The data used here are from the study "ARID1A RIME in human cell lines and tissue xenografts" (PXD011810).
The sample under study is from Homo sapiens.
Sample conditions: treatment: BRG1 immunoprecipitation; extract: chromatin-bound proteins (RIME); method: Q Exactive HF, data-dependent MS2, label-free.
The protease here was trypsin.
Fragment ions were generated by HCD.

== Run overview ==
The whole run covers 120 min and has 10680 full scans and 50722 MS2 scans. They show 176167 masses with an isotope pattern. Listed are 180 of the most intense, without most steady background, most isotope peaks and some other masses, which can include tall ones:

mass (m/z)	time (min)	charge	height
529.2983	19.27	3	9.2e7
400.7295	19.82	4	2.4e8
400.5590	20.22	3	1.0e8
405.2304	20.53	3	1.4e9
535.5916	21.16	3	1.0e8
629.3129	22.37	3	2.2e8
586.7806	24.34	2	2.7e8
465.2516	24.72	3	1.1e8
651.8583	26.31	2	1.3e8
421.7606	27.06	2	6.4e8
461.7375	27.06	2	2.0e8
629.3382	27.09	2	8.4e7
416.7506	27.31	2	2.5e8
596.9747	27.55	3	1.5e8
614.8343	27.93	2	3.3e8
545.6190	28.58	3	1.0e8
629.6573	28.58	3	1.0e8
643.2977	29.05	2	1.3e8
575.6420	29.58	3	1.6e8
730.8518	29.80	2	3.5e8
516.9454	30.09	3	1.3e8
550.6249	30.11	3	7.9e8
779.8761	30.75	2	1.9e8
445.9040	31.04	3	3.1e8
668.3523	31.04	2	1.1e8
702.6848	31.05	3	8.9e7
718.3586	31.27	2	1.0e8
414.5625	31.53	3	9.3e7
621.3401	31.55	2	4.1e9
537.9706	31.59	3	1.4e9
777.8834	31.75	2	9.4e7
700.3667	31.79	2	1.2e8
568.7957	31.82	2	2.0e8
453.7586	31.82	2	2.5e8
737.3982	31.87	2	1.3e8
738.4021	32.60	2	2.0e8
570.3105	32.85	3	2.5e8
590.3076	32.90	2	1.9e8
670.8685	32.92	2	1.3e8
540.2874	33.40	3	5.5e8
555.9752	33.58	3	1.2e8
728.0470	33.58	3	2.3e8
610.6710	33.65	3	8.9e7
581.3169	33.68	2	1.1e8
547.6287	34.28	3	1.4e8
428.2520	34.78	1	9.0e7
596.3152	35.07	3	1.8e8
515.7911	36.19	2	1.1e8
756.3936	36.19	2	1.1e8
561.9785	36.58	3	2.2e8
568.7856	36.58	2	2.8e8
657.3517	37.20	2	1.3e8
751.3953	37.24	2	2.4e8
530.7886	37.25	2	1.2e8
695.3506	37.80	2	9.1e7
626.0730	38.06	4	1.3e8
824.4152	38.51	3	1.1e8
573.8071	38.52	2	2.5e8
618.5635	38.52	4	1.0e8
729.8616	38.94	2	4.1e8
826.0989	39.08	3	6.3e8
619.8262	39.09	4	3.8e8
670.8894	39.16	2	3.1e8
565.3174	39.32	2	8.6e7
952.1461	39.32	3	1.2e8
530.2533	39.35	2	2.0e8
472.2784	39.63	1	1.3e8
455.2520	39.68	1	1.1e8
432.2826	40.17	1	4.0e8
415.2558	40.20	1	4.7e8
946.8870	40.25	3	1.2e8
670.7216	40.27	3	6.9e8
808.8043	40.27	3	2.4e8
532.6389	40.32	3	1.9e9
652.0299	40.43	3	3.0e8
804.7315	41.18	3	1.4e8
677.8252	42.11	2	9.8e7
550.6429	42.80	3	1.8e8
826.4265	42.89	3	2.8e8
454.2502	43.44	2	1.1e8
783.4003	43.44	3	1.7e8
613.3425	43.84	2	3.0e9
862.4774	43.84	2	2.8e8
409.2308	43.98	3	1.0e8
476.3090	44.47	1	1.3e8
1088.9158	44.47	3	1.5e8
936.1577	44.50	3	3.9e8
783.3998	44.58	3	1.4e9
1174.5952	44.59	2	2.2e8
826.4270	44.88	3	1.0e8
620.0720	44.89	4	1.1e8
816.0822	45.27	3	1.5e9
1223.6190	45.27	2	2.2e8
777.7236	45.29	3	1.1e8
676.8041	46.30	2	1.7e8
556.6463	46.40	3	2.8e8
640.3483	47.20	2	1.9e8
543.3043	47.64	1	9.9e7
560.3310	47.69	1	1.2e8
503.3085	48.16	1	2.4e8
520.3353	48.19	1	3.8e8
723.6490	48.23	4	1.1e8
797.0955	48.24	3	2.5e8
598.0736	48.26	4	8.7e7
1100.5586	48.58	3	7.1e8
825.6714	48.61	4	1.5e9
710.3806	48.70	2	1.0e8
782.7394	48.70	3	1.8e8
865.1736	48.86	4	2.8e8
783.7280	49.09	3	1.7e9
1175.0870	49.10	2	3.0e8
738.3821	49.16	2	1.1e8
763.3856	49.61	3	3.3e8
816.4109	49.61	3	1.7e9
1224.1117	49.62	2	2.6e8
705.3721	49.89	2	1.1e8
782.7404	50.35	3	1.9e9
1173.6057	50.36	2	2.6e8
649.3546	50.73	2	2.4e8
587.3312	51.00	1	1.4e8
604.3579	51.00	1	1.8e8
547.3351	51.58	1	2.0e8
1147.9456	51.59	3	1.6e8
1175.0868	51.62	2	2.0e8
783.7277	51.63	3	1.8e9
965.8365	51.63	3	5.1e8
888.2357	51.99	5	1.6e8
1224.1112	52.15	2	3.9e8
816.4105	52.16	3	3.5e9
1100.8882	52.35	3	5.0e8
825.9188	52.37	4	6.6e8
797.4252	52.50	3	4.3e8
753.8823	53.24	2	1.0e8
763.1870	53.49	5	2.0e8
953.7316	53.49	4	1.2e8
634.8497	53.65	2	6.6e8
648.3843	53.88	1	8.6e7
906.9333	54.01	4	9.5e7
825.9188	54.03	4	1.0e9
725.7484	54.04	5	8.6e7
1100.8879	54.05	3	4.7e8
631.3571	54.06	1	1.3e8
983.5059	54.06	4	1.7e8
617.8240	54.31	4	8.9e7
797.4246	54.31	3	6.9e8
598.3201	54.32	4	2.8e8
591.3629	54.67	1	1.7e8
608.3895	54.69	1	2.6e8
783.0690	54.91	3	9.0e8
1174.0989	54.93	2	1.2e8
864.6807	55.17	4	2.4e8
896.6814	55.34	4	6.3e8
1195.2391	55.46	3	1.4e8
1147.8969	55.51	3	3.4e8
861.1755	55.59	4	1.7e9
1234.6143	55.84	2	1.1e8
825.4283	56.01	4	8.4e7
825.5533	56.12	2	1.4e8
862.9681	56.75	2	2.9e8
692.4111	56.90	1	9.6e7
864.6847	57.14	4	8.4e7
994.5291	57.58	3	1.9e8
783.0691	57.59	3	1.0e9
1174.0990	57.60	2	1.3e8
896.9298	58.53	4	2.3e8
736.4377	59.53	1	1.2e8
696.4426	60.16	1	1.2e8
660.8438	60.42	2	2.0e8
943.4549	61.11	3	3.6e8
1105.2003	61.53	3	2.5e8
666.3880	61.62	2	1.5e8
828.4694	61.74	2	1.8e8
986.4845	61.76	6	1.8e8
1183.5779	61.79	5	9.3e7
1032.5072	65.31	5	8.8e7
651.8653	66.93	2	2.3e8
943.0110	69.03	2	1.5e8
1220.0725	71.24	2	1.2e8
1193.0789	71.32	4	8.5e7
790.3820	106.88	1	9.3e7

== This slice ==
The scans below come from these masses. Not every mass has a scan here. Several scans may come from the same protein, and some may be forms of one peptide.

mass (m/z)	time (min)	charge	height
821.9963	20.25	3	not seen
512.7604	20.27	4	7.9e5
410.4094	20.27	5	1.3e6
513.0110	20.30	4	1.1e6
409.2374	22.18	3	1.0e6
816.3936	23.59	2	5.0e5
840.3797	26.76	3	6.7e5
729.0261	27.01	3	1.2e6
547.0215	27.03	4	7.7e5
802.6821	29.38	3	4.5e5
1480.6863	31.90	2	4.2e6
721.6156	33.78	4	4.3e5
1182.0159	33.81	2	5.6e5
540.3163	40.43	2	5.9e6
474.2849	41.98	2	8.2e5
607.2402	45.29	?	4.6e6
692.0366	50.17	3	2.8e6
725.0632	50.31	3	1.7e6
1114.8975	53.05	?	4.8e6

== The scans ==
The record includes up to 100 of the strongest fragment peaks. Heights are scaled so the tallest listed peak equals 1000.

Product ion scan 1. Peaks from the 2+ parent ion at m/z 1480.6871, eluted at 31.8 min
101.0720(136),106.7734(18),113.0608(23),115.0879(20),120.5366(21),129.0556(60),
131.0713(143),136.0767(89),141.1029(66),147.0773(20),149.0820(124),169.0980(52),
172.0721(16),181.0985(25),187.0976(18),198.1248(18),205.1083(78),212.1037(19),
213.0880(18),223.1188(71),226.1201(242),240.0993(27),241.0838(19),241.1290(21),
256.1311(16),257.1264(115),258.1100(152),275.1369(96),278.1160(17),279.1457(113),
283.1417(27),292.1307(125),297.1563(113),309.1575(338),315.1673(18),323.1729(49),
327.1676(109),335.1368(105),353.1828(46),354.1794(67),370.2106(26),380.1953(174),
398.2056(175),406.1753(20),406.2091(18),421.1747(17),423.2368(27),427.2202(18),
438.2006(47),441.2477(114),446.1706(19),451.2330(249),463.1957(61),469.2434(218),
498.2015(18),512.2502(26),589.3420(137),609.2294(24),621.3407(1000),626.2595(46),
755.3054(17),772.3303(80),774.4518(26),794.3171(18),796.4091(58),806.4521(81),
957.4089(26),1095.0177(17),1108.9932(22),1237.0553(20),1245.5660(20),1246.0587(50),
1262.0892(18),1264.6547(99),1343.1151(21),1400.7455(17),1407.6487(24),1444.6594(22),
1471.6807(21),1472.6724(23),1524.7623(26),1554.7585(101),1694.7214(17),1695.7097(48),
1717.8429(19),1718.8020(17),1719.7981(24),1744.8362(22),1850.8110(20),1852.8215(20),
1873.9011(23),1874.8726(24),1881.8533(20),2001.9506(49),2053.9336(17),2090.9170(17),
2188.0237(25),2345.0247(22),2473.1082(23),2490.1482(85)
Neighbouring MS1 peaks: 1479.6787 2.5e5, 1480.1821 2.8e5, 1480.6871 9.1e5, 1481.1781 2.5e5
Candidates, best first: {"APQTAPSAQQQRPYGYEQGQYGNYQQ with an M+2 precursor": "highly likely, 90%"}
Protein: Calcium-responsive transactivator (SS18L1, O75177)
Fragment annotation:
m/z 309.1575: int(PQT-H2O)
m/z 451.2330: b(5)-H2O
m/z 469.2434: b(5)
m/z 398.2056: b(4)
m/z 380.1953: b(4)-H2O
m/z 258.1100: y(2)-NH3
m/z 101.0720: imm(Q)
m/z 257.1264: y(2)-H2O
m/z 441.2477: a(5)
m/z 297.1563: b(3)
m/z 279.1457: b(3)-H2O
m/z 327.1676: int(PQT)
m/z 335.1368: int(YGN)
m/z 1264.6547: b(12)
m/z 275.1369: y(2)
m/z 136.0767: imm(Y)
m/z 772.3303: y(6)
m/z 141.1029: a(2)
m/z 463.1957: int(QYGN)
m/z 169.0980: b(2)
m/z 1246.0587: y(21)++ isotope
m/z 2001.9506: b(18)
m/z 438.2006: y(3)
m/z 957.4089: y(8)
m/z 1524.7623: b(14)
m/z 370.2106: a(4)
m/z 512.2502: int(PSAQQ)
m/z 1873.9011: b(17)
m/z 2473.1082: y(21)-NH3
m/z 1744.8362: b(16)
m/z 1108.9932: y(18)-H2O++
m/z 1245.5660: y(21)++
m/z 1237.0553: y(21)-NH3++
m/z 406.1753: int(NYQ)
m/z 1850.8110: y(15)
m/z 147.0773: y(1)
m/z 498.2015: int(YGNY)
m/z 421.1747: y(3)-NH3
m/z 755.3054: y(6)-NH3
m/z 1694.7214: y(14)
m/z 256.1311: int(APS)

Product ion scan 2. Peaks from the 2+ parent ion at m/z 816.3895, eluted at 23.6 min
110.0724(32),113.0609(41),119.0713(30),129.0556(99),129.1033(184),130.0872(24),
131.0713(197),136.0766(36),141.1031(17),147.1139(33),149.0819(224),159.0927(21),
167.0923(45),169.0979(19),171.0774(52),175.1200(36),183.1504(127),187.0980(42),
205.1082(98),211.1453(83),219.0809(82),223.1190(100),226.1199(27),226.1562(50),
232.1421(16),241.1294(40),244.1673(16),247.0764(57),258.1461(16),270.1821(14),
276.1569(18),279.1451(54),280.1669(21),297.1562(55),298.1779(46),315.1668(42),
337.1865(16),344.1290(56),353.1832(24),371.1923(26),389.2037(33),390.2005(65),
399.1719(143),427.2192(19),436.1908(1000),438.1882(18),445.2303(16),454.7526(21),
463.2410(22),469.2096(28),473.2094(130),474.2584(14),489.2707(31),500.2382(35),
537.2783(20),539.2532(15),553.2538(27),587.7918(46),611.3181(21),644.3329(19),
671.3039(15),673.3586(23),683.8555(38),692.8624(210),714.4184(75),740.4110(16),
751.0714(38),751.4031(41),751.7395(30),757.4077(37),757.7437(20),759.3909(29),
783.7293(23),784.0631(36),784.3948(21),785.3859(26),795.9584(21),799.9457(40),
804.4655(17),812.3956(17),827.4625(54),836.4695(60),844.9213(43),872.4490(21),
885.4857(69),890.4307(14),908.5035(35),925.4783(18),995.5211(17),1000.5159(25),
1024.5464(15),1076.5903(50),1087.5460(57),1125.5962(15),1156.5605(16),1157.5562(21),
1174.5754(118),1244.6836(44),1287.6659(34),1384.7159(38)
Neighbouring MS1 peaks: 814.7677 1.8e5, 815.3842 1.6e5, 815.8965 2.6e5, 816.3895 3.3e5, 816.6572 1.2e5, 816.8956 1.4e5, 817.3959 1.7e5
Candidates, best first: {"DMPLSSDGNPKVNEK with an M+1 precursor": "highly likely, 90%"}
Protein: Transcription factor 20 (TCF20, Q9UGU0)
Fragment annotation:
m/z 692.8624: y(13)++
m/z 129.1033: y(1)-H2O
m/z 1174.5754: y(11)
m/z 219.0809: a(2)
m/z 714.4184: y(6)
m/z 885.4857: y(8)
m/z 390.2005: y(3)
m/z 1087.5460: y(10)
m/z 247.0764: b(2)
m/z 344.1290: b(3)
m/z 298.1779: int(PLS)
m/z 587.7918: y(11)++
m/z 683.8555: y(13)-H2O++
m/z 1384.7159: y(13)
m/z 500.2382: int(PLSSD)
m/z 1287.6659: y(12)
m/z 147.1139: y(1)
m/z 489.2707: y(4)
m/z 1000.5159: y(9)
m/z 130.0872: y(1)-NH3
m/z 280.1669: int(PLS-H2O)
m/z 1157.5562: y(11)-NH3
m/z 644.3329: y(12)++
m/z 276.1569: y(2)
m/z 1156.5605: y(11)-H2O
m/z 258.1461: y(2)-H2O

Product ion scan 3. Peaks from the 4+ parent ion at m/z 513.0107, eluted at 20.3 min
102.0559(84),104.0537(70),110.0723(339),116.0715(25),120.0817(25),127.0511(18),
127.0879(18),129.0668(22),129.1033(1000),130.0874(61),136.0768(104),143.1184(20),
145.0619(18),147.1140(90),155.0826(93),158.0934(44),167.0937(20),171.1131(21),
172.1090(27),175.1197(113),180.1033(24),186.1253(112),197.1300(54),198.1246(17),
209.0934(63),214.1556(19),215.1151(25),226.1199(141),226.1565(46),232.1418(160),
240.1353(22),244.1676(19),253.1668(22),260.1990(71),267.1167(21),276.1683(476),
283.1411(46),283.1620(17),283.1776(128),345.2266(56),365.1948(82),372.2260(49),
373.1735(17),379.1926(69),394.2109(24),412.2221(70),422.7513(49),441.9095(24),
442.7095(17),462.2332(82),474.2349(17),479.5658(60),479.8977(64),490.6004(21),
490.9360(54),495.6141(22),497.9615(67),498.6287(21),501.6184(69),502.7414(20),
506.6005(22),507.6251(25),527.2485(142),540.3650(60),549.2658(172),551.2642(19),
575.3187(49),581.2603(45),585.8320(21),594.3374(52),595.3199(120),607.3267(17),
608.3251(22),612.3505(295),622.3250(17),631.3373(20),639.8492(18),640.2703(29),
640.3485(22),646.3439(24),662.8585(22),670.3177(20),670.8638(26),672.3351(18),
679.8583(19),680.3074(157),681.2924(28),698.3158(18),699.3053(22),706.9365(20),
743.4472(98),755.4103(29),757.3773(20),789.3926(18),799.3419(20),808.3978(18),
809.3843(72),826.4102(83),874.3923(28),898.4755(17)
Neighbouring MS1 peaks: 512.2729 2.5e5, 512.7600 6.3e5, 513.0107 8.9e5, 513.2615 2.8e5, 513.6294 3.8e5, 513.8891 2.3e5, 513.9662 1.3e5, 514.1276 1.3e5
Candidates, best first: {"QIVRDPGAHSLGHMSADTR with an M+1 precursor": "highly likely, 90%"}
Protein: Transcription factor 20 (TCF20, Q9UGU0)
Fragment annotation:
m/z 276.1683: y(2)
m/z 110.0723: imm(H)
m/z 612.3505: b(5)
m/z 549.2658: y(5)
m/z 680.3074: y(6)
m/z 226.1199: int(PGA)
m/z 595.3199: b(5)-NH3
m/z 175.1197: y(1)
m/z 462.2332: y(4)
m/z 104.0537: imm(M)
m/z 479.8977: y(14)+++ isotope
m/z 479.5658: y(14)+++
m/z 594.3374: b(5)-H2O
m/z 158.0934: y(1)-NH3
m/z 874.3923: y(8)
m/z 670.3177: y(13)++
m/z 214.1556: a(2)
m/z 607.3267: b(12)-H2O++

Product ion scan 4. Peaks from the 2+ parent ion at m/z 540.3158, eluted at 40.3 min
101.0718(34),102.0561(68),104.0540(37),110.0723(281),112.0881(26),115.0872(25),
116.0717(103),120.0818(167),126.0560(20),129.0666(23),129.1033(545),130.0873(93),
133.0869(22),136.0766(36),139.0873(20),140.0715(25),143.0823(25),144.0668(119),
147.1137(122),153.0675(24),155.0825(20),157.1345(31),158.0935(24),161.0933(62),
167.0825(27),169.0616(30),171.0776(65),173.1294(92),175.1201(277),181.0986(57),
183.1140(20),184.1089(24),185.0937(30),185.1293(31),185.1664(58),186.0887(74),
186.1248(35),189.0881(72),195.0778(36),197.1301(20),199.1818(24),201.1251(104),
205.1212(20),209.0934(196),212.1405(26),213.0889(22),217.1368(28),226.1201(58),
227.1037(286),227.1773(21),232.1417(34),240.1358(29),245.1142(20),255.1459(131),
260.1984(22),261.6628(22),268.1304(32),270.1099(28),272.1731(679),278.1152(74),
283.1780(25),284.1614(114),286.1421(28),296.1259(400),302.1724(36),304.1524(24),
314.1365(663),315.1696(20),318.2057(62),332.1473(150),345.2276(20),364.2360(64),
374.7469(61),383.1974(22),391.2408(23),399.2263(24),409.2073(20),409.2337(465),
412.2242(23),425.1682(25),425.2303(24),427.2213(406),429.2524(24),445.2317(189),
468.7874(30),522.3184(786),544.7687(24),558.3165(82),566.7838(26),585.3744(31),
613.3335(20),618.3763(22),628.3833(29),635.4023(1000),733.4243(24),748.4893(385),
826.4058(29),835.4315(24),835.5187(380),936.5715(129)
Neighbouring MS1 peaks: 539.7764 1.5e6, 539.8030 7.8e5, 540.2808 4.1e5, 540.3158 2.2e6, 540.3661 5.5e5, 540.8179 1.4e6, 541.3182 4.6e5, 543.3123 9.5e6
Candidates, best first: {"(ac)-TTSLLLHPR": "almost certain, 99%"}
Protein: Homeobox protein Hox-C13 (HOXC13, P31276)
Fragment annotation:
m/z 635.4023: y(5)
m/z 522.3184: y(4)
m/z 272.1731: y(2)
m/z 314.1365: b(3)-H2O
m/z 409.2337: y(3)
m/z 427.2213: b(4)-H2O
m/z 748.4893: y(6)
m/z 835.5187: y(7)
m/z 227.1037: b(2)-H2O
m/z 110.0723: imm(H)
m/z 175.1201: y(1)
m/z 445.2317: b(4)
m/z 332.1473: b(3)
m/z 255.1459: y(2)-NH3
m/z 936.5715: y(8)
m/z 144.0668: b(1)
m/z 284.1614: int(TSL-H2O)
m/z 201.1251: int(SL)
m/z 116.0717: a(1)
m/z 173.1294: int(SL-CO)
m/z 558.3165: b(5)
m/z 189.0881: int(TS)
m/z 171.0776: int(TS-H2O)
m/z 364.2360: int(LLH)
m/z 161.0933: int(TS-CO)
m/z 318.2057: y(5)++
m/z 374.7469: y(6)++
m/z 302.1724: int(TSL)
m/z 468.7874: y(8)++
m/z 112.0881: imm(R-NH3)
m/z 199.1818: int(LL-CO)
m/z 304.1524: a(3)
m/z 158.0935: y(1)-NH3
m/z 618.3763: y(5)-NH3
m/z 261.6628: y(4)++
m/z 227.1773: int(LL)
m/z 183.1140: int(SL-H2O)
m/z 245.1142: b(2)

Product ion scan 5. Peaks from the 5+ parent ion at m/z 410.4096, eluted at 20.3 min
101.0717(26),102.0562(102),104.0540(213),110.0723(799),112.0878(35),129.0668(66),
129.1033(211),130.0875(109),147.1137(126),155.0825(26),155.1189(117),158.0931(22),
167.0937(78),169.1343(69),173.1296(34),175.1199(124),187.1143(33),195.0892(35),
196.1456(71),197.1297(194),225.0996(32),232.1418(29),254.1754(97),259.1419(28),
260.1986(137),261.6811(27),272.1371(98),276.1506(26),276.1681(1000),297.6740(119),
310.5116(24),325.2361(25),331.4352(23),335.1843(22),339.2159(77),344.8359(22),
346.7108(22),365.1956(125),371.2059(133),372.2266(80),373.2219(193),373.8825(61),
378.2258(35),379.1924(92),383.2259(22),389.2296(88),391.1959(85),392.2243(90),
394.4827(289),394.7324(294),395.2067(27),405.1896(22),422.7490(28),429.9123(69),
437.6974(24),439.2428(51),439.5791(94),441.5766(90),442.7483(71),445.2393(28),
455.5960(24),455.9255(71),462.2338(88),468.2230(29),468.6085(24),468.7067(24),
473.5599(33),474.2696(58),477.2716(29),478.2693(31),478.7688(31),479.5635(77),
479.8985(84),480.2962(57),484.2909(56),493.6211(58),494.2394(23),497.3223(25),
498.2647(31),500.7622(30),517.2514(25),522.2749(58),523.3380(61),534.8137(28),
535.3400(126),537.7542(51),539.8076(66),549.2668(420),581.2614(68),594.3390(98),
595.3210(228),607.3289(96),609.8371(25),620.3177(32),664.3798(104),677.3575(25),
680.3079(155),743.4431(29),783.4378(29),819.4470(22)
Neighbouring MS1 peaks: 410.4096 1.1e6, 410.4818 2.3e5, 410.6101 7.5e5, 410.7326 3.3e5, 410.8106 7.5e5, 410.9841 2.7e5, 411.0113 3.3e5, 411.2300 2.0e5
Candidates, best first: {"QIVRDPGAHSLGHMSADTR": "almost certain, 99%"}
Protein: Transcription factor 20 (TCF20, Q9UGU0)
Fragment annotation:
m/z 276.1681: y(2)
m/z 110.0723: imm(H)
m/z 549.2668: y(5)
m/z 595.3210: b(5)-NH3
m/z 104.0540: imm(M)
m/z 680.3079: y(6)
m/z 371.2059: int(VRD)
m/z 175.1199: y(1)
m/z 297.6740: b(5)-H2O++
m/z 272.1371: int(RD)
m/z 594.3390: b(5)-H2O
m/z 607.3289: b(12)-H2O++
m/z 462.2338: y(4)
m/z 391.1959: y(3)
m/z 479.8985: y(14)+++ isotope
m/z 167.0937: int(GH-CO)
m/z 479.5635: y(14)+++
m/z 129.0668: int(GA)
m/z 522.2749: b(10)-H2O++
m/z 480.2962: b(4)-NH3
m/z 484.2909: int(IVRD)
m/z 537.7542: y(10)++
m/z 112.0878: imm(R-NH3)
m/z 195.0892: int(GH)
m/z 225.0996: int(HS)
m/z 259.1419: y(2)-NH3
m/z 395.2067: int(HSLG)
m/z 155.0825: int(PG)
m/z 101.0717: a(1)
m/z 497.3223: b(4)
m/z 437.6974: y(8)++
m/z 494.2394: y(9)++
m/z 819.4470: b(8)-H2O
m/z 158.0931: y(1)-NH3

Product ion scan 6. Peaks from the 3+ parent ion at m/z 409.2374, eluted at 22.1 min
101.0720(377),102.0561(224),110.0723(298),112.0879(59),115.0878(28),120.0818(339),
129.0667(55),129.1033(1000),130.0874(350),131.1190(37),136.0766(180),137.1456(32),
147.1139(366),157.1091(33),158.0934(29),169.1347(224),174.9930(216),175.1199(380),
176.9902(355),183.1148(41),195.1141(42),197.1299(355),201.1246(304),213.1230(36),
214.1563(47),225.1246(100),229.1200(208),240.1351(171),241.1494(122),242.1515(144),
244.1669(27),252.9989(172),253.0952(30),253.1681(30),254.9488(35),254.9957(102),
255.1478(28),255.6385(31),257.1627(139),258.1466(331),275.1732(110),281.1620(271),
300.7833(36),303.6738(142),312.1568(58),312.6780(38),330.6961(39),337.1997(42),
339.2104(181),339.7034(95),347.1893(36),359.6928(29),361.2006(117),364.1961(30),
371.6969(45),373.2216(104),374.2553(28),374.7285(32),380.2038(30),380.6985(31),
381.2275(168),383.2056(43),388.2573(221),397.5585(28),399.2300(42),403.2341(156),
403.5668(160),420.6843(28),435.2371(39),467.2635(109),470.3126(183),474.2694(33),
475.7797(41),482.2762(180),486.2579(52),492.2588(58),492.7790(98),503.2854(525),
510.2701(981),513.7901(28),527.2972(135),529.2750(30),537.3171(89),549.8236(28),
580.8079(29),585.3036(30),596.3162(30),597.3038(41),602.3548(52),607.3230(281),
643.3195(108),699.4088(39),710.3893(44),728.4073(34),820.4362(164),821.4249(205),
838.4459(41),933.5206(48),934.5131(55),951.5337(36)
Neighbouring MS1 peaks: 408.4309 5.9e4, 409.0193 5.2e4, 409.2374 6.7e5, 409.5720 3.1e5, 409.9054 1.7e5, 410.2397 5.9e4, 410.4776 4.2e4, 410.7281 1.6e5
Candidates, best first: {"QIREPVDLQK": "almost certain, 99%"}
Protein: Zinc finger protein 148 (ZNF148, Q9UQR1)
Fragment annotation:
m/z 129.1033: y(1)-H2O
m/z 510.2701: b(4)-NH3
m/z 503.2854: y(4)
m/z 101.0720: a(1)
m/z 147.1139: y(1)
m/z 197.1299: int(PV)
m/z 130.0874: y(1)-NH3
m/z 258.1466: y(2)-NH3
m/z 201.1246: int(DL-CO)
m/z 607.3230: b(5)-NH3
m/z 102.0561: imm(E)
m/z 169.1347: int(PV-CO)
m/z 388.2573: y(3)
m/z 229.1200: int(DL)
m/z 821.4249: b(7)-NH3
m/z 482.2762: int(REPV)
m/z 381.2275: b(3)-NH3
m/z 820.4362: b(7)-H2O
m/z 403.5668: precursor-H2O+++ isotope
m/z 403.2341: precursor-H2O+++
m/z 242.1515: b(2)
m/z 303.6738: b(5)-H2O++
m/z 257.1627: y(2)-H2O
m/z 527.2972: b(4)
m/z 275.1732: y(2)
m/z 467.2635: b(8)-H2O++
m/z 225.1246: b(2)-NH3
m/z 492.7790: y(8)++
m/z 112.0879: imm(R-NH3)
m/z 312.1568: int(PVD)
m/z 934.5131: b(8)-NH3
m/z 602.3548: y(5)
m/z 486.2579: y(4)-NH3
m/z 933.5206: b(8)-H2O
m/z 214.1563: a(2)
m/z 383.2056: int(REP)
m/z 838.4459: b(7)
m/z 699.4088: y(6)
m/z 312.6780: b(5)++
m/z 951.5337: b(8)
m/z 255.6385: b(4)-NH3++
m/z 255.1478: b(4)-H2O++

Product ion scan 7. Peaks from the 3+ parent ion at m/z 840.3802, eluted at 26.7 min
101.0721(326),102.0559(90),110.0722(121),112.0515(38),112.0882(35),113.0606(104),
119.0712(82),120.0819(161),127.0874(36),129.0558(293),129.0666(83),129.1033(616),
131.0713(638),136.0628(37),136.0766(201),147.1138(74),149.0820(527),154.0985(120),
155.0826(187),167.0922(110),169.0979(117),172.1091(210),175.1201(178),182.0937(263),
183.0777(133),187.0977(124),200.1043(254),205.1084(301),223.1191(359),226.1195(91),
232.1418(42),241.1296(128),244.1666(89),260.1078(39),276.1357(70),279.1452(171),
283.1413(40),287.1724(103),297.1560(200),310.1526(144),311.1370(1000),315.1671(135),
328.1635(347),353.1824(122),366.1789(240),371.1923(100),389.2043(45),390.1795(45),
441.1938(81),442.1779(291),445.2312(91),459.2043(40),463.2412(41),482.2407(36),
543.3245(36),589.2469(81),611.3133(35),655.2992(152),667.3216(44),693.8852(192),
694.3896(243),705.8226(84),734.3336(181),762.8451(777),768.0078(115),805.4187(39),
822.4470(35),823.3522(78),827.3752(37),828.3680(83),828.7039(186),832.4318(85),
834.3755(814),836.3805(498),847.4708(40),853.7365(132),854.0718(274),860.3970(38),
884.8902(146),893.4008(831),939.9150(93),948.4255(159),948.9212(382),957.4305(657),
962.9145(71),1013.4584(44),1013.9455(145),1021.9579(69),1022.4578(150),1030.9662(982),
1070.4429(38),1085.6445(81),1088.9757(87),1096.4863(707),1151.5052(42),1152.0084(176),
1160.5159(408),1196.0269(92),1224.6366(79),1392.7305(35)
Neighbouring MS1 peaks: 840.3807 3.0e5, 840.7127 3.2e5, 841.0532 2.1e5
Candidates, best first: {"QAQMFQNFGGTGGSSGSSGSGSGGGRR": "highly likely, 90%"}
Protein: Transcription factor 20 (TCF20, Q9UGU0)
Fragment annotation:
m/z 311.1370: b(3)-NH3
m/z 1030.9662: y(23)++
m/z 893.4008: y(21)++
m/z 834.3755: precursor-H2O+++
m/z 762.8451: y(19)++
m/z 1096.4863: y(24)++
m/z 957.4305: y(22)++
m/z 836.3805: y(20)++
m/z 1160.5159: y(25)++
m/z 948.9212: y(22)-NH3++
m/z 328.1635: b(3)
m/z 101.0721: a(1)
m/z 442.1779: b(4)-NH3
m/z 182.0937: b(2)-H2O
m/z 200.1043: b(2)
m/z 172.1091: a(2)
m/z 734.3336: b(6)
m/z 175.1201: y(1)
m/z 1152.0084: y(25)-NH3++
m/z 120.0819: imm(F)
m/z 948.4255: y(22)-H2O++
m/z 655.2992: y(16)++
m/z 1022.4578: y(23)-NH3++
m/z 884.8902: y(21)-NH3++
m/z 310.1526: b(3)-H2O
m/z 183.0777: b(2)-NH3
m/z 1196.0269: y(26)++
m/z 705.8226: y(17)++
m/z 589.2469: b(5)-NH3
m/z 441.1938: b(4)-H2O
m/z 276.1357: int(FQ)
m/z 1021.9579: y(23)-H2O++
m/z 390.1795: int(FQN)
m/z 1151.5052: y(25)-H2O++
m/z 459.2043: b(4)
m/z 260.1078: int(QM)
m/z 860.3970: y(10)-NH3
m/z 827.3752: y(20)-H2O++
m/z 112.0882: imm(R-NH3)

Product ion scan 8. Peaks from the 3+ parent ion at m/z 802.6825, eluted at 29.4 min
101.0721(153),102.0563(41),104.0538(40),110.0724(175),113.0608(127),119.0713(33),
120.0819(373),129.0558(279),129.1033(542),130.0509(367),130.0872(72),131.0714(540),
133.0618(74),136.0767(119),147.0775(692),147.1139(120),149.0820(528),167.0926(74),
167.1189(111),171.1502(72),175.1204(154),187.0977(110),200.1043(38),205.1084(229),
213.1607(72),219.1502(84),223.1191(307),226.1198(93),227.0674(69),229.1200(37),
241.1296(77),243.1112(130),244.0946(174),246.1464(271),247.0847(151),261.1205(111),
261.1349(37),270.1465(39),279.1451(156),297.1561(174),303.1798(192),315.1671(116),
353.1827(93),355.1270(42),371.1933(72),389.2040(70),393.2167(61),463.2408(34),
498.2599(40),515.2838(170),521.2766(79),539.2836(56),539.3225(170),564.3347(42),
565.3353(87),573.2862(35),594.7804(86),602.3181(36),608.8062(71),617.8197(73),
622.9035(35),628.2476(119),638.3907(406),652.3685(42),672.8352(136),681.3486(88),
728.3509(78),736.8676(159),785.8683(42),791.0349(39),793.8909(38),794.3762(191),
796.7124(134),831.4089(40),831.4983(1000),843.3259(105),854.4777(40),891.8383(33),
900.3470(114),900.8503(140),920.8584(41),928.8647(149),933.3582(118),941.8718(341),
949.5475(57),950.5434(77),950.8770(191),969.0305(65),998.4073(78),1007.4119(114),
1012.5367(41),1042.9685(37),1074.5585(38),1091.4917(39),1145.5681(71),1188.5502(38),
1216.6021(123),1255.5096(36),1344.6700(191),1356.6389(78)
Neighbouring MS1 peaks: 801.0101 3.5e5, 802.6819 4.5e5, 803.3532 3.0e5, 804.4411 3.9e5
Candidates, best first: {"DQGSRHDSEQDNSDNNTIFVQ": "highly likely, 90%"}
Protein: RNA-binding protein FUS (FUS, P35637)
Fragment annotation:
m/z 147.0775: y(1)
m/z 120.0819: imm(F)
m/z 130.0509: y(1)-NH3
m/z 941.8718: b(17)-H2O++
m/z 246.1464: y(2)
m/z 950.8770: b(17)++
m/z 110.0724: imm(H)
m/z 244.0946: b(2)
m/z 101.0721: imm(Q)
m/z 900.8503: b(16)++ isotope
m/z 628.2476: b(11)++
m/z 900.3470: b(16)++
m/z 1007.4119: b(18)++
m/z 843.3259: b(15)++
m/z 998.4073: b(18)-H2O++
m/z 227.0674: b(2)-NH3
m/z 393.2167: y(3)
m/z 102.0563: imm(E)
m/z 229.1200: y(2)-NH3
m/z 1255.5096: b(11)
m/z 891.8383: b(16)-NH3++

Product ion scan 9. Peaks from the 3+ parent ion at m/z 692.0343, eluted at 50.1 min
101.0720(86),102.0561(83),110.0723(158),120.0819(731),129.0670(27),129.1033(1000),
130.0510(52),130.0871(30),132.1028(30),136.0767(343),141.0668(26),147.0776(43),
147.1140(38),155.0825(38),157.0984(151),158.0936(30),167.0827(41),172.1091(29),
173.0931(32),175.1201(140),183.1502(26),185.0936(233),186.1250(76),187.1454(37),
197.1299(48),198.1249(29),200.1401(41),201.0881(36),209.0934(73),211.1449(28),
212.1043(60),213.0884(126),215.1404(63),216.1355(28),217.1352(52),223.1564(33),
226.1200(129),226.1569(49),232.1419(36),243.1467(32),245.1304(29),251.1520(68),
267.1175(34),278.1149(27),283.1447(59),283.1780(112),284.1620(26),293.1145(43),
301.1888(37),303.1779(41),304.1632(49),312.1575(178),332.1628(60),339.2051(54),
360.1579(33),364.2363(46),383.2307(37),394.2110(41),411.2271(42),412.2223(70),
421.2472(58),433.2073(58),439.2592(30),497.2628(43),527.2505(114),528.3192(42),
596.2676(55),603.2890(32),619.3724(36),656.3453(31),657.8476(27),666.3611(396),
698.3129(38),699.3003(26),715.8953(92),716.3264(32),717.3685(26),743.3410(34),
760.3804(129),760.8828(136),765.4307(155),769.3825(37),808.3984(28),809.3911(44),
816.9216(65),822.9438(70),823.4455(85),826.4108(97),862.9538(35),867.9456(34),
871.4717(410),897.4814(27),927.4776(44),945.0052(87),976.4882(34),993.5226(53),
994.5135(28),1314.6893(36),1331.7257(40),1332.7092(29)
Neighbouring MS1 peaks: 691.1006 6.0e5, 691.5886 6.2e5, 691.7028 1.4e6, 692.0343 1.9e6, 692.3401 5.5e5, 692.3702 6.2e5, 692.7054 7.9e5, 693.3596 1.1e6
Candidates, best first: {"SPFPDVVPLQPEVSSYRR with an M+1 precursor": "highly likely, 90%"}
Protein: Homeobox protein Hox-C13 (HOXC13, P31276)
Fragment annotation:
m/z 120.0819: imm(F)
m/z 871.4717: y(15)++
m/z 666.3611: y(11)++
m/z 136.0767: imm(Y)
m/z 185.0936: b(2)
m/z 312.1575: int(PDV)
m/z 765.4307: y(13)++
m/z 157.0984: a(2)
m/z 175.1201: y(1)
m/z 715.8953: y(12)++
m/z 945.0052: y(16)++
m/z 101.0720: imm(Q)
m/z 823.4455: y(14)++ isotope
m/z 102.0561: imm(E)
m/z 822.9438: y(14)++
m/z 332.1628: b(3)
m/z 339.2051: int(PLQ)
m/z 993.5226: y(8)
m/z 497.2628: y(8)++
m/z 411.2271: int(PDVV)
m/z 167.0827: b(2)-H2O
m/z 1331.7257: y(11)
m/z 1314.6893: y(11)-NH3
m/z 862.9538: y(15)-NH3++
m/z 976.4882: y(8)-NH3
m/z 360.1579: int(FPD)
m/z 158.0936: y(1)-NH3
m/z 657.8476: y(11)-NH3++

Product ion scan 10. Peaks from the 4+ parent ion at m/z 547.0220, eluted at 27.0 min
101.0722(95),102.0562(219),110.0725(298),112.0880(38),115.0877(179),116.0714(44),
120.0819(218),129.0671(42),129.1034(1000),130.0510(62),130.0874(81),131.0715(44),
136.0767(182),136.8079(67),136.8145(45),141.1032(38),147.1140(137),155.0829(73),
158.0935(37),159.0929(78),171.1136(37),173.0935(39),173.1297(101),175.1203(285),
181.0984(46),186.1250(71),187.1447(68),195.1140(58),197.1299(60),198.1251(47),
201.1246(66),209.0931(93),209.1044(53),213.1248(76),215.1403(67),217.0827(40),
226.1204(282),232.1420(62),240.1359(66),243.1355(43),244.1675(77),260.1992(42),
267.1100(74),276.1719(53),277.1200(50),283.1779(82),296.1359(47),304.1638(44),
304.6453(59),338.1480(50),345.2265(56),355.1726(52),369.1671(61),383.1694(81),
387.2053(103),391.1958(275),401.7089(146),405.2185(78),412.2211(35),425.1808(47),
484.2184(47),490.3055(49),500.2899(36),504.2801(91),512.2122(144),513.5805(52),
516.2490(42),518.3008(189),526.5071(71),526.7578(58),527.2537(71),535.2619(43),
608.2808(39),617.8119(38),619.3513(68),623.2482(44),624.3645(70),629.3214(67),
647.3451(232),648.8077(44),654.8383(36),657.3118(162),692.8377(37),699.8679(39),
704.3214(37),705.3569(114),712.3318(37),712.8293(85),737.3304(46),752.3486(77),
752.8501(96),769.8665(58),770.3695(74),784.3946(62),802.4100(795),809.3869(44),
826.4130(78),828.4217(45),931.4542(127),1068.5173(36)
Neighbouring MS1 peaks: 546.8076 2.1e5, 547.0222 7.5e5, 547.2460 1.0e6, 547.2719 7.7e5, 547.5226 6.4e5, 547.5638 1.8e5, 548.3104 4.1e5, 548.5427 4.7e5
Candidates, best first: {"KFEIEPQSSAHEPGGSLSER": "almost certain, 99%"}
Protein: Transcription factor 20 (TCF20, Q9UGU0)
Fragment annotation:
m/z 802.4100: y(8)
m/z 110.0725: imm(H)
m/z 175.1203: y(1)
m/z 391.1958: y(3)
m/z 647.3451: b(5)
m/z 102.0562: imm(E)
m/z 120.0819: imm(F)
m/z 518.3008: b(4)
m/z 657.3118: y(13)++
m/z 401.7089: y(8)++
m/z 931.4542: y(9)
m/z 705.3569: y(7)
m/z 387.2053: b(3)-H2O
m/z 101.0722: imm(Q)
m/z 504.2801: y(4)
m/z 712.8293: y(14)-NH3++
m/z 383.1694: int(SSAH)
m/z 405.2185: b(3)
m/z 770.3695: y(15)++ isotope
m/z 619.3513: a(5)
m/z 784.3946: y(8)-H2O
m/z 769.8665: y(15)++
m/z 276.1719: b(2)
m/z 513.5805: y(15)+++
m/z 338.1480: int(AHE)
m/z 490.3055: a(4)
m/z 425.1808: int(SAHE)
m/z 296.1359: int(SAH)
m/z 304.1638: y(2)
m/z 608.2808: int(PQSSAH)
m/z 112.0880: imm(R-NH3)
m/z 712.3318: y(14)-H2O++
m/z 158.0935: y(1)-NH3
m/z 500.2899: b(4)-H2O
m/z 1068.5173: y(10)
m/z 412.2211: int(PGGSL)

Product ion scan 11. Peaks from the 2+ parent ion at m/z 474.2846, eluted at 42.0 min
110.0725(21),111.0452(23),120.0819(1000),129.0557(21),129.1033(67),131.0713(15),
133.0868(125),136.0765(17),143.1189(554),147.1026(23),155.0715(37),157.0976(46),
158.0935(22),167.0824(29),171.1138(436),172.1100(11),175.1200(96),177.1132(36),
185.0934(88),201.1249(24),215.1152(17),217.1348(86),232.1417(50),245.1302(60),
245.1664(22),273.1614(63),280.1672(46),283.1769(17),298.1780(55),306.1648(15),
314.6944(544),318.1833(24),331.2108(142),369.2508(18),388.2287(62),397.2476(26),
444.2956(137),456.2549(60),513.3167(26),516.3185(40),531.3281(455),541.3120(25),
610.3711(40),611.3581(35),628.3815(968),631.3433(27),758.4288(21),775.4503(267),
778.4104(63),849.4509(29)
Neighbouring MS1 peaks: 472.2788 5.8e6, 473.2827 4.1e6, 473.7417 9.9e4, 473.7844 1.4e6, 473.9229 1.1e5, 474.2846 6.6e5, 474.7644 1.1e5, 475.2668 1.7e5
Candidates, best first: no confident match

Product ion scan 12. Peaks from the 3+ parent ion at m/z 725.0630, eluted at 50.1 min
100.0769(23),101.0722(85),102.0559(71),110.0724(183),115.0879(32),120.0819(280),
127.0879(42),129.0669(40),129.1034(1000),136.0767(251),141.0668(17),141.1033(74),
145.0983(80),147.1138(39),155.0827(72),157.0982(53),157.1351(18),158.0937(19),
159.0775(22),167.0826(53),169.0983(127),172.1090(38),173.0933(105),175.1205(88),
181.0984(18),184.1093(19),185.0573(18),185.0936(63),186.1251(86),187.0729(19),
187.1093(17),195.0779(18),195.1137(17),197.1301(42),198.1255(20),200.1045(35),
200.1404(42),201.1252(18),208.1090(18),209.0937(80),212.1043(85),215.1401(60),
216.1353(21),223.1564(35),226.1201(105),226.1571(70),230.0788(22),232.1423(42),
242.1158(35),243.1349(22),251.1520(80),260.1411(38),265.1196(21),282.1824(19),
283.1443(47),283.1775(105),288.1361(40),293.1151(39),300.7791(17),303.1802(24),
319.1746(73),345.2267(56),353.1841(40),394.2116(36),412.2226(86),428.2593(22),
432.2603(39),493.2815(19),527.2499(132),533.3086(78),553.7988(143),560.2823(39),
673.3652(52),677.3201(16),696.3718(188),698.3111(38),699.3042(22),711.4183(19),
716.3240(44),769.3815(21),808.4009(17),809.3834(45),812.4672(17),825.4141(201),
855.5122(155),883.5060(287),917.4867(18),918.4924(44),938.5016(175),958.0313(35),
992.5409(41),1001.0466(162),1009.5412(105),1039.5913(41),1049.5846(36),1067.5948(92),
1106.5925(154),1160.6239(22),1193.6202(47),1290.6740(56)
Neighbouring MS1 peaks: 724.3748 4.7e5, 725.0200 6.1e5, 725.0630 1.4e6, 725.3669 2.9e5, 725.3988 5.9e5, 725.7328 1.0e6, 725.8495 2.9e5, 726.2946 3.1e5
Candidates, best first: {"ATSSGRLPLPSPALEYTLGSR": "almost certain, 99%"}
Protein: Interferon regulatory factor 2-binding protein 1 (IRF2BP1, Q8IU81)
Fragment annotation:
m/z 883.5060: b(9)
m/z 136.0767: imm(Y)
m/z 825.4141: y(7)
m/z 696.3718: y(6)
m/z 938.5016: y(8)
m/z 1001.0466: y(19)++
m/z 855.5122: a(9)
m/z 1106.5925: y(10)
m/z 553.7988: y(10)++
m/z 1009.5412: y(9)
m/z 173.0933: b(2)
m/z 1067.5948: b(11)
m/z 175.1205: y(1)
m/z 145.0983: a(2)
m/z 533.3086: y(5)
m/z 319.1746: y(3)
m/z 155.0827: b(2)-H2O
m/z 102.0559: imm(E)
m/z 1290.6740: y(12)
m/z 673.3652: b(7)
m/z 1193.6202: y(11)
m/z 992.5409: y(19)-NH3++
m/z 1039.5913: a(11)
m/z 353.1841: int(PSPA)
m/z 432.2603: y(4)
m/z 560.2823: b(6)
m/z 1049.5846: b(11)-H2O
m/z 242.1158: b(3)-H2O
m/z 282.1824: int(PAL)
m/z 158.0937: y(1)-NH3

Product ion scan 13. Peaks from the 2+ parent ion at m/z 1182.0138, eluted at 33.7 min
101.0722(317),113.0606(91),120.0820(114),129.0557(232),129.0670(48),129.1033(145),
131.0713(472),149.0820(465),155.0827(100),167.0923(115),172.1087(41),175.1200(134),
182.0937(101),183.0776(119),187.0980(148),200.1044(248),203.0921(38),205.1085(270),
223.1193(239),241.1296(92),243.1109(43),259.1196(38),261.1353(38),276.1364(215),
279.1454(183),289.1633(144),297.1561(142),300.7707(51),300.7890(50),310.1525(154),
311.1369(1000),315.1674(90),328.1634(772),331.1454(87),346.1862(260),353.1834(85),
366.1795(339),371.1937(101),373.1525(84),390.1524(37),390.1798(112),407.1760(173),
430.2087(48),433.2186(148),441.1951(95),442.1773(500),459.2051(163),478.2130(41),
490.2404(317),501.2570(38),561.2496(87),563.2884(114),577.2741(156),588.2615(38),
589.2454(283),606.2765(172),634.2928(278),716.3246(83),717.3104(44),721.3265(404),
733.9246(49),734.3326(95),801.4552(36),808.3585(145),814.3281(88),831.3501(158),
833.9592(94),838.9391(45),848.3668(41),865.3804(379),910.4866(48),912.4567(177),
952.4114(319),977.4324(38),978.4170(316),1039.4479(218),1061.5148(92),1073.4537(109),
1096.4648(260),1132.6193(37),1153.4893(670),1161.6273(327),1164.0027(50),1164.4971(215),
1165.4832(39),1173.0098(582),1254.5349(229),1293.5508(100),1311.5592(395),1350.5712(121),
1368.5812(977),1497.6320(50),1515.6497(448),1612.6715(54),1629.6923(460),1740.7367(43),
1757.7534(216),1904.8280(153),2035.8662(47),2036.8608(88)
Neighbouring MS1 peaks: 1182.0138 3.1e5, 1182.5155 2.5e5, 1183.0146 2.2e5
Against scan 7, this peptide measures about 156.11 Da lighter. The peaks in common include scan 7's b(2), b(3), b(4), b(6) and y(1).
Candidates, best first: {"QAQMFQNFGGTGGSSGSSGSGSGGGR": "almost certain, 99%"}
Protein: Transcription factor 20 (TCF20, Q9UGU0)
Fragment annotation:
m/z 311.1369: b(3)-NH3
m/z 1368.5812: y(18)
m/z 328.1634: b(3)
m/z 1153.4893: y(15)
m/z 1173.0098: precursor-H2O++
m/z 442.1773: b(4)-NH3
m/z 1629.6923: y(20)
m/z 1515.6497: y(19)
m/z 721.3265: y(9)
m/z 1311.5592: y(17)
m/z 865.3804: y(11)
m/z 952.4114: y(12)
m/z 490.2404: y(6)
m/z 101.0722: a(1)
m/z 978.4170: b(8)-NH3
m/z 589.2454: b(5)-NH3
m/z 634.2928: y(8)
m/z 1096.4648: y(14)
m/z 346.1862: y(4)
m/z 200.1044: b(2)
m/z 1254.5349: y(16)
m/z 1039.4479: y(13)
m/z 1757.7534: y(21)
m/z 276.1364: int(FQ)
m/z 407.1760: int(QMF)
m/z 606.2765: b(5)
m/z 459.2051: b(4)
m/z 831.3501: b(7)-NH3
m/z 577.2741: y(7)
m/z 310.1525: b(3)-H2O
m/z 1904.8280: y(22)
m/z 433.2186: y(5)
m/z 808.3585: y(10)
m/z 289.1633: y(3)
m/z 175.1200: y(1)
m/z 1350.5712: y(18)-H2O
m/z 183.0776: b(2)-NH3
m/z 120.0820: imm(F)
m/z 390.1798: int(FQN)
m/z 1073.4537: y(24)-H2O++
m/z 182.0937: b(2)-H2O
m/z 1293.5508: y(17)-H2O
m/z 734.3326: b(6)
m/z 441.1951: b(4)-H2O
m/z 2036.8608: y(23) isotope
m/z 331.1454: int(AQM)
m/z 716.3246: b(6)-H2O
m/z 1612.6715: y(20)-NH3
m/z 1497.6320: y(19)-H2O
m/z 2035.8662: y(23)
m/z 717.3104: b(6)-NH3
m/z 243.1109: int(QN)
m/z 1740.7367: y(21)-NH3
m/z 172.1087: a(2)
m/z 478.2130: int(AQMF)
m/z 588.2615: b(5)-H2O
m/z 977.4324: b(8)-H2O

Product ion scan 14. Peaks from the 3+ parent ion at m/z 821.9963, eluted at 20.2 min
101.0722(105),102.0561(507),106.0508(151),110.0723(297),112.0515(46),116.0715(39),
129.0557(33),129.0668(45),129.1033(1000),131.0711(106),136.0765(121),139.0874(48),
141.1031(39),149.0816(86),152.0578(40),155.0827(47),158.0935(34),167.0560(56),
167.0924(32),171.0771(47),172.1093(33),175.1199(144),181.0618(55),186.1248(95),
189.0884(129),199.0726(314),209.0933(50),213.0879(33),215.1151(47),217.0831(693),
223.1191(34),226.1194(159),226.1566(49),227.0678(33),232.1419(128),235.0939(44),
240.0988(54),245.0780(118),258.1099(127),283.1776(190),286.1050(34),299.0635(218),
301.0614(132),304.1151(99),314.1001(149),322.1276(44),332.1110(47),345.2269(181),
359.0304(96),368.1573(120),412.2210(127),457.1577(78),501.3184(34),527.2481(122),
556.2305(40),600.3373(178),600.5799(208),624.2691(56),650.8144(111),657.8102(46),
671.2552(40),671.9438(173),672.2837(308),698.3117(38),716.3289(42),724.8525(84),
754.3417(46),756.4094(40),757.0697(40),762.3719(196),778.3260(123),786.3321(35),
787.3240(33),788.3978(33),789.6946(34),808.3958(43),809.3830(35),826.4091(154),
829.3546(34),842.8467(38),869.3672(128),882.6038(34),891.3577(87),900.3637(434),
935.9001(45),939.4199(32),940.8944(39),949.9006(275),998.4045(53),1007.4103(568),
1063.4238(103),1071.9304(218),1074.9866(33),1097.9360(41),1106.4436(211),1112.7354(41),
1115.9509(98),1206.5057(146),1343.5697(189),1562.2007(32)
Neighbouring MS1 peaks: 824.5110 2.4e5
Candidates, best first: {"(pyro)-QQQEKEDAEHHPDEDVDESES": "almost certain, 99%"}
Protein: Crooked neck-like protein 1 (CRNKL1, Q9BZJ0)
Fragment annotation:
m/z 217.0831: y(2)-H2O
m/z 1007.4103: b(17)++
m/z 102.0561: imm(E)
m/z 900.3637: b(15)++
m/z 672.2837: b(11)++
m/z 110.0723: imm(H)
m/z 949.9006: b(16)++
m/z 1071.9304: b(18)++
m/z 1106.4436: b(19)-H2O++
m/z 1343.5697: b(11)
m/z 106.0508: y(1)
m/z 314.1001: int(DES-H2O)
m/z 1206.5057: b(10)
m/z 869.3672: b(7)
m/z 778.3260: b(13)++
m/z 368.1573: b(3)
m/z 101.0722: imm(Q)
m/z 1063.4238: b(18)-NH3++
m/z 304.1151: y(3)-H2O
m/z 891.3577: b(15)-H2O++
m/z 457.1577: int(PDED)
m/z 240.0988: b(2)
m/z 998.4045: b(17)-H2O++
m/z 332.1110: int(DES)
m/z 754.3417: b(6)
m/z 322.1276: y(3)
m/z 235.0939: y(2)
m/z 556.2305: int(PDEDV)
m/z 671.2552: int(PDEDVD)
m/z 940.8944: b(16)-H2O++
m/z 842.8467: b(14)++

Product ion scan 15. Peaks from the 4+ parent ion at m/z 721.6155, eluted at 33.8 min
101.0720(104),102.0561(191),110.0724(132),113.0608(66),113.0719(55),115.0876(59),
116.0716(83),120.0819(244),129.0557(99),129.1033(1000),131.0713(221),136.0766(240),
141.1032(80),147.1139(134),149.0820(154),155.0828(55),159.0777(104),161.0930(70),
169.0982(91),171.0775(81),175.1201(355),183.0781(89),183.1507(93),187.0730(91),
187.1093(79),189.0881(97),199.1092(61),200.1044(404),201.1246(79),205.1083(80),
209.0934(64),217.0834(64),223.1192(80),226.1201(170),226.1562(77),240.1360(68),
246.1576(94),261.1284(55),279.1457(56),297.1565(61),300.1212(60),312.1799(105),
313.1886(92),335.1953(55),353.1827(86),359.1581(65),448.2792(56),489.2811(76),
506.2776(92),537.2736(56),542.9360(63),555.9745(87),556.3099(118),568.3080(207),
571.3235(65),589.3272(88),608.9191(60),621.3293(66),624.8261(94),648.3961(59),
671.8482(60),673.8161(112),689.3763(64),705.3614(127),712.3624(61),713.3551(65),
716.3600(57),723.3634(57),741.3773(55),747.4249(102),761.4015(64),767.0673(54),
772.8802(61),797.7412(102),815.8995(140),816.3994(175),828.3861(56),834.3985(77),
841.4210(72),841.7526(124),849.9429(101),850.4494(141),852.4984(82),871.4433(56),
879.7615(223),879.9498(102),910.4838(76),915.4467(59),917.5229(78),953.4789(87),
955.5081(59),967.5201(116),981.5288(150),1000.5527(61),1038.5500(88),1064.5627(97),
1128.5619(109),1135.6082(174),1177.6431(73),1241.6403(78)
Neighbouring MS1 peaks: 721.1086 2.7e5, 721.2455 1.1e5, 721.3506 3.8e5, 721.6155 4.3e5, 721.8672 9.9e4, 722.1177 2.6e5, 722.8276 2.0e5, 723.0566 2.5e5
Candidates, best first: {"KQGEVSKAASADSTTEGTPADGFTVLSTK": "highly likely, 90%"}
Protein: Core histone macro-H2A.1 (MACROH2A1, O75367)
Fragment annotation:
m/z 129.1033: y(1)-H2O
m/z 120.0819: imm(F)
m/z 568.3080: y(11)++
m/z 102.0561: imm(E)
m/z 1135.6082: y(11)
m/z 149.0820: b(3)-NH3++
m/z 147.1139: y(1)
m/z 967.5201: y(9)
m/z 101.0720: imm(Q)
m/z 1038.5500: y(10)
m/z 116.0716: y(2)-NH3++
m/z 852.4984: y(8)
m/z 240.1360: b(2)-NH3
m/z 297.1565: b(3)-NH3
m/z 648.3961: y(6)
m/z 448.2792: y(4)
m/z 335.1953: y(3)

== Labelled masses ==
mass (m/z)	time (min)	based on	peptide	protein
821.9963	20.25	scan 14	(pyro)-QQQEKEDAEHHPDEDVDESES	CRNKL1
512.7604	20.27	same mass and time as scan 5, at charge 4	QIVRDPGAHSLGHMSADTR	TCF20
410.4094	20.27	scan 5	QIVRDPGAHSLGHMSADTR	TCF20
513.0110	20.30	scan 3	QIVRDPGAHSLGHMSADTR with an M+1 precursor	TCF20
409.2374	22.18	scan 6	QIREPVDLQK	ZNF148
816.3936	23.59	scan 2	DMPLSSDGNPKVNEK with an M+1 precursor	TCF20
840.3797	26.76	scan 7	QAQMFQNFGGTGGSSGSSGSGSGGGRR	TCF20
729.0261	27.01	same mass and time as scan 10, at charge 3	KFEIEPQSSAHEPGGSLSER	TCF20
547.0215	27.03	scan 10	KFEIEPQSSAHEPGGSLSER	TCF20
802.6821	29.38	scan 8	DQGSRHDSEQDNSDNNTIFVQ	FUS
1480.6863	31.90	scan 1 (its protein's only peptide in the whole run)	APQTAPSAQQQRPYGYEQGQYGNYQQ with an M+2 precursor	SS18L1 (rests on one peptide)
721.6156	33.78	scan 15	KQGEVSKAASADSTTEGTPADGFTVLSTK	MACROH2A1
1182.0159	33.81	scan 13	QAQMFQNFGGTGGSSGSSGSGSGGGR	TCF20
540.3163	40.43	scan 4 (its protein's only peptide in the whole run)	(ac)-TTSLLLHPR	HOXC13 (rests on one peptide)
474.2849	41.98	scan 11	unknown	-
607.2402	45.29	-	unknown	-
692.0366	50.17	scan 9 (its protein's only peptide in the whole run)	SPFPDVVPLQPEVSSYRR with an M+1 precursor	HOXC13 (rests on one peptide)
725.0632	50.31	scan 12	ATSSGRLPLPSPALEYTLGSR	IRF2BP1
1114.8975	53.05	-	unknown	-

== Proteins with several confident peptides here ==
- Scans 2, 3, 5, 7, 10 and 13: 5 peptides of Transcription factor 20 (TCF20, Q9UGU0). These scans cover residues 34-60, 588-602, 844-863 and 875-893 of its 1960 residues.
- Scans 4 and 9: 2 peptides of Homeobox protein Hox-C13 (HOXC13, P31276). These scans cover residues 2-10 and 242-259 of its 330 residues.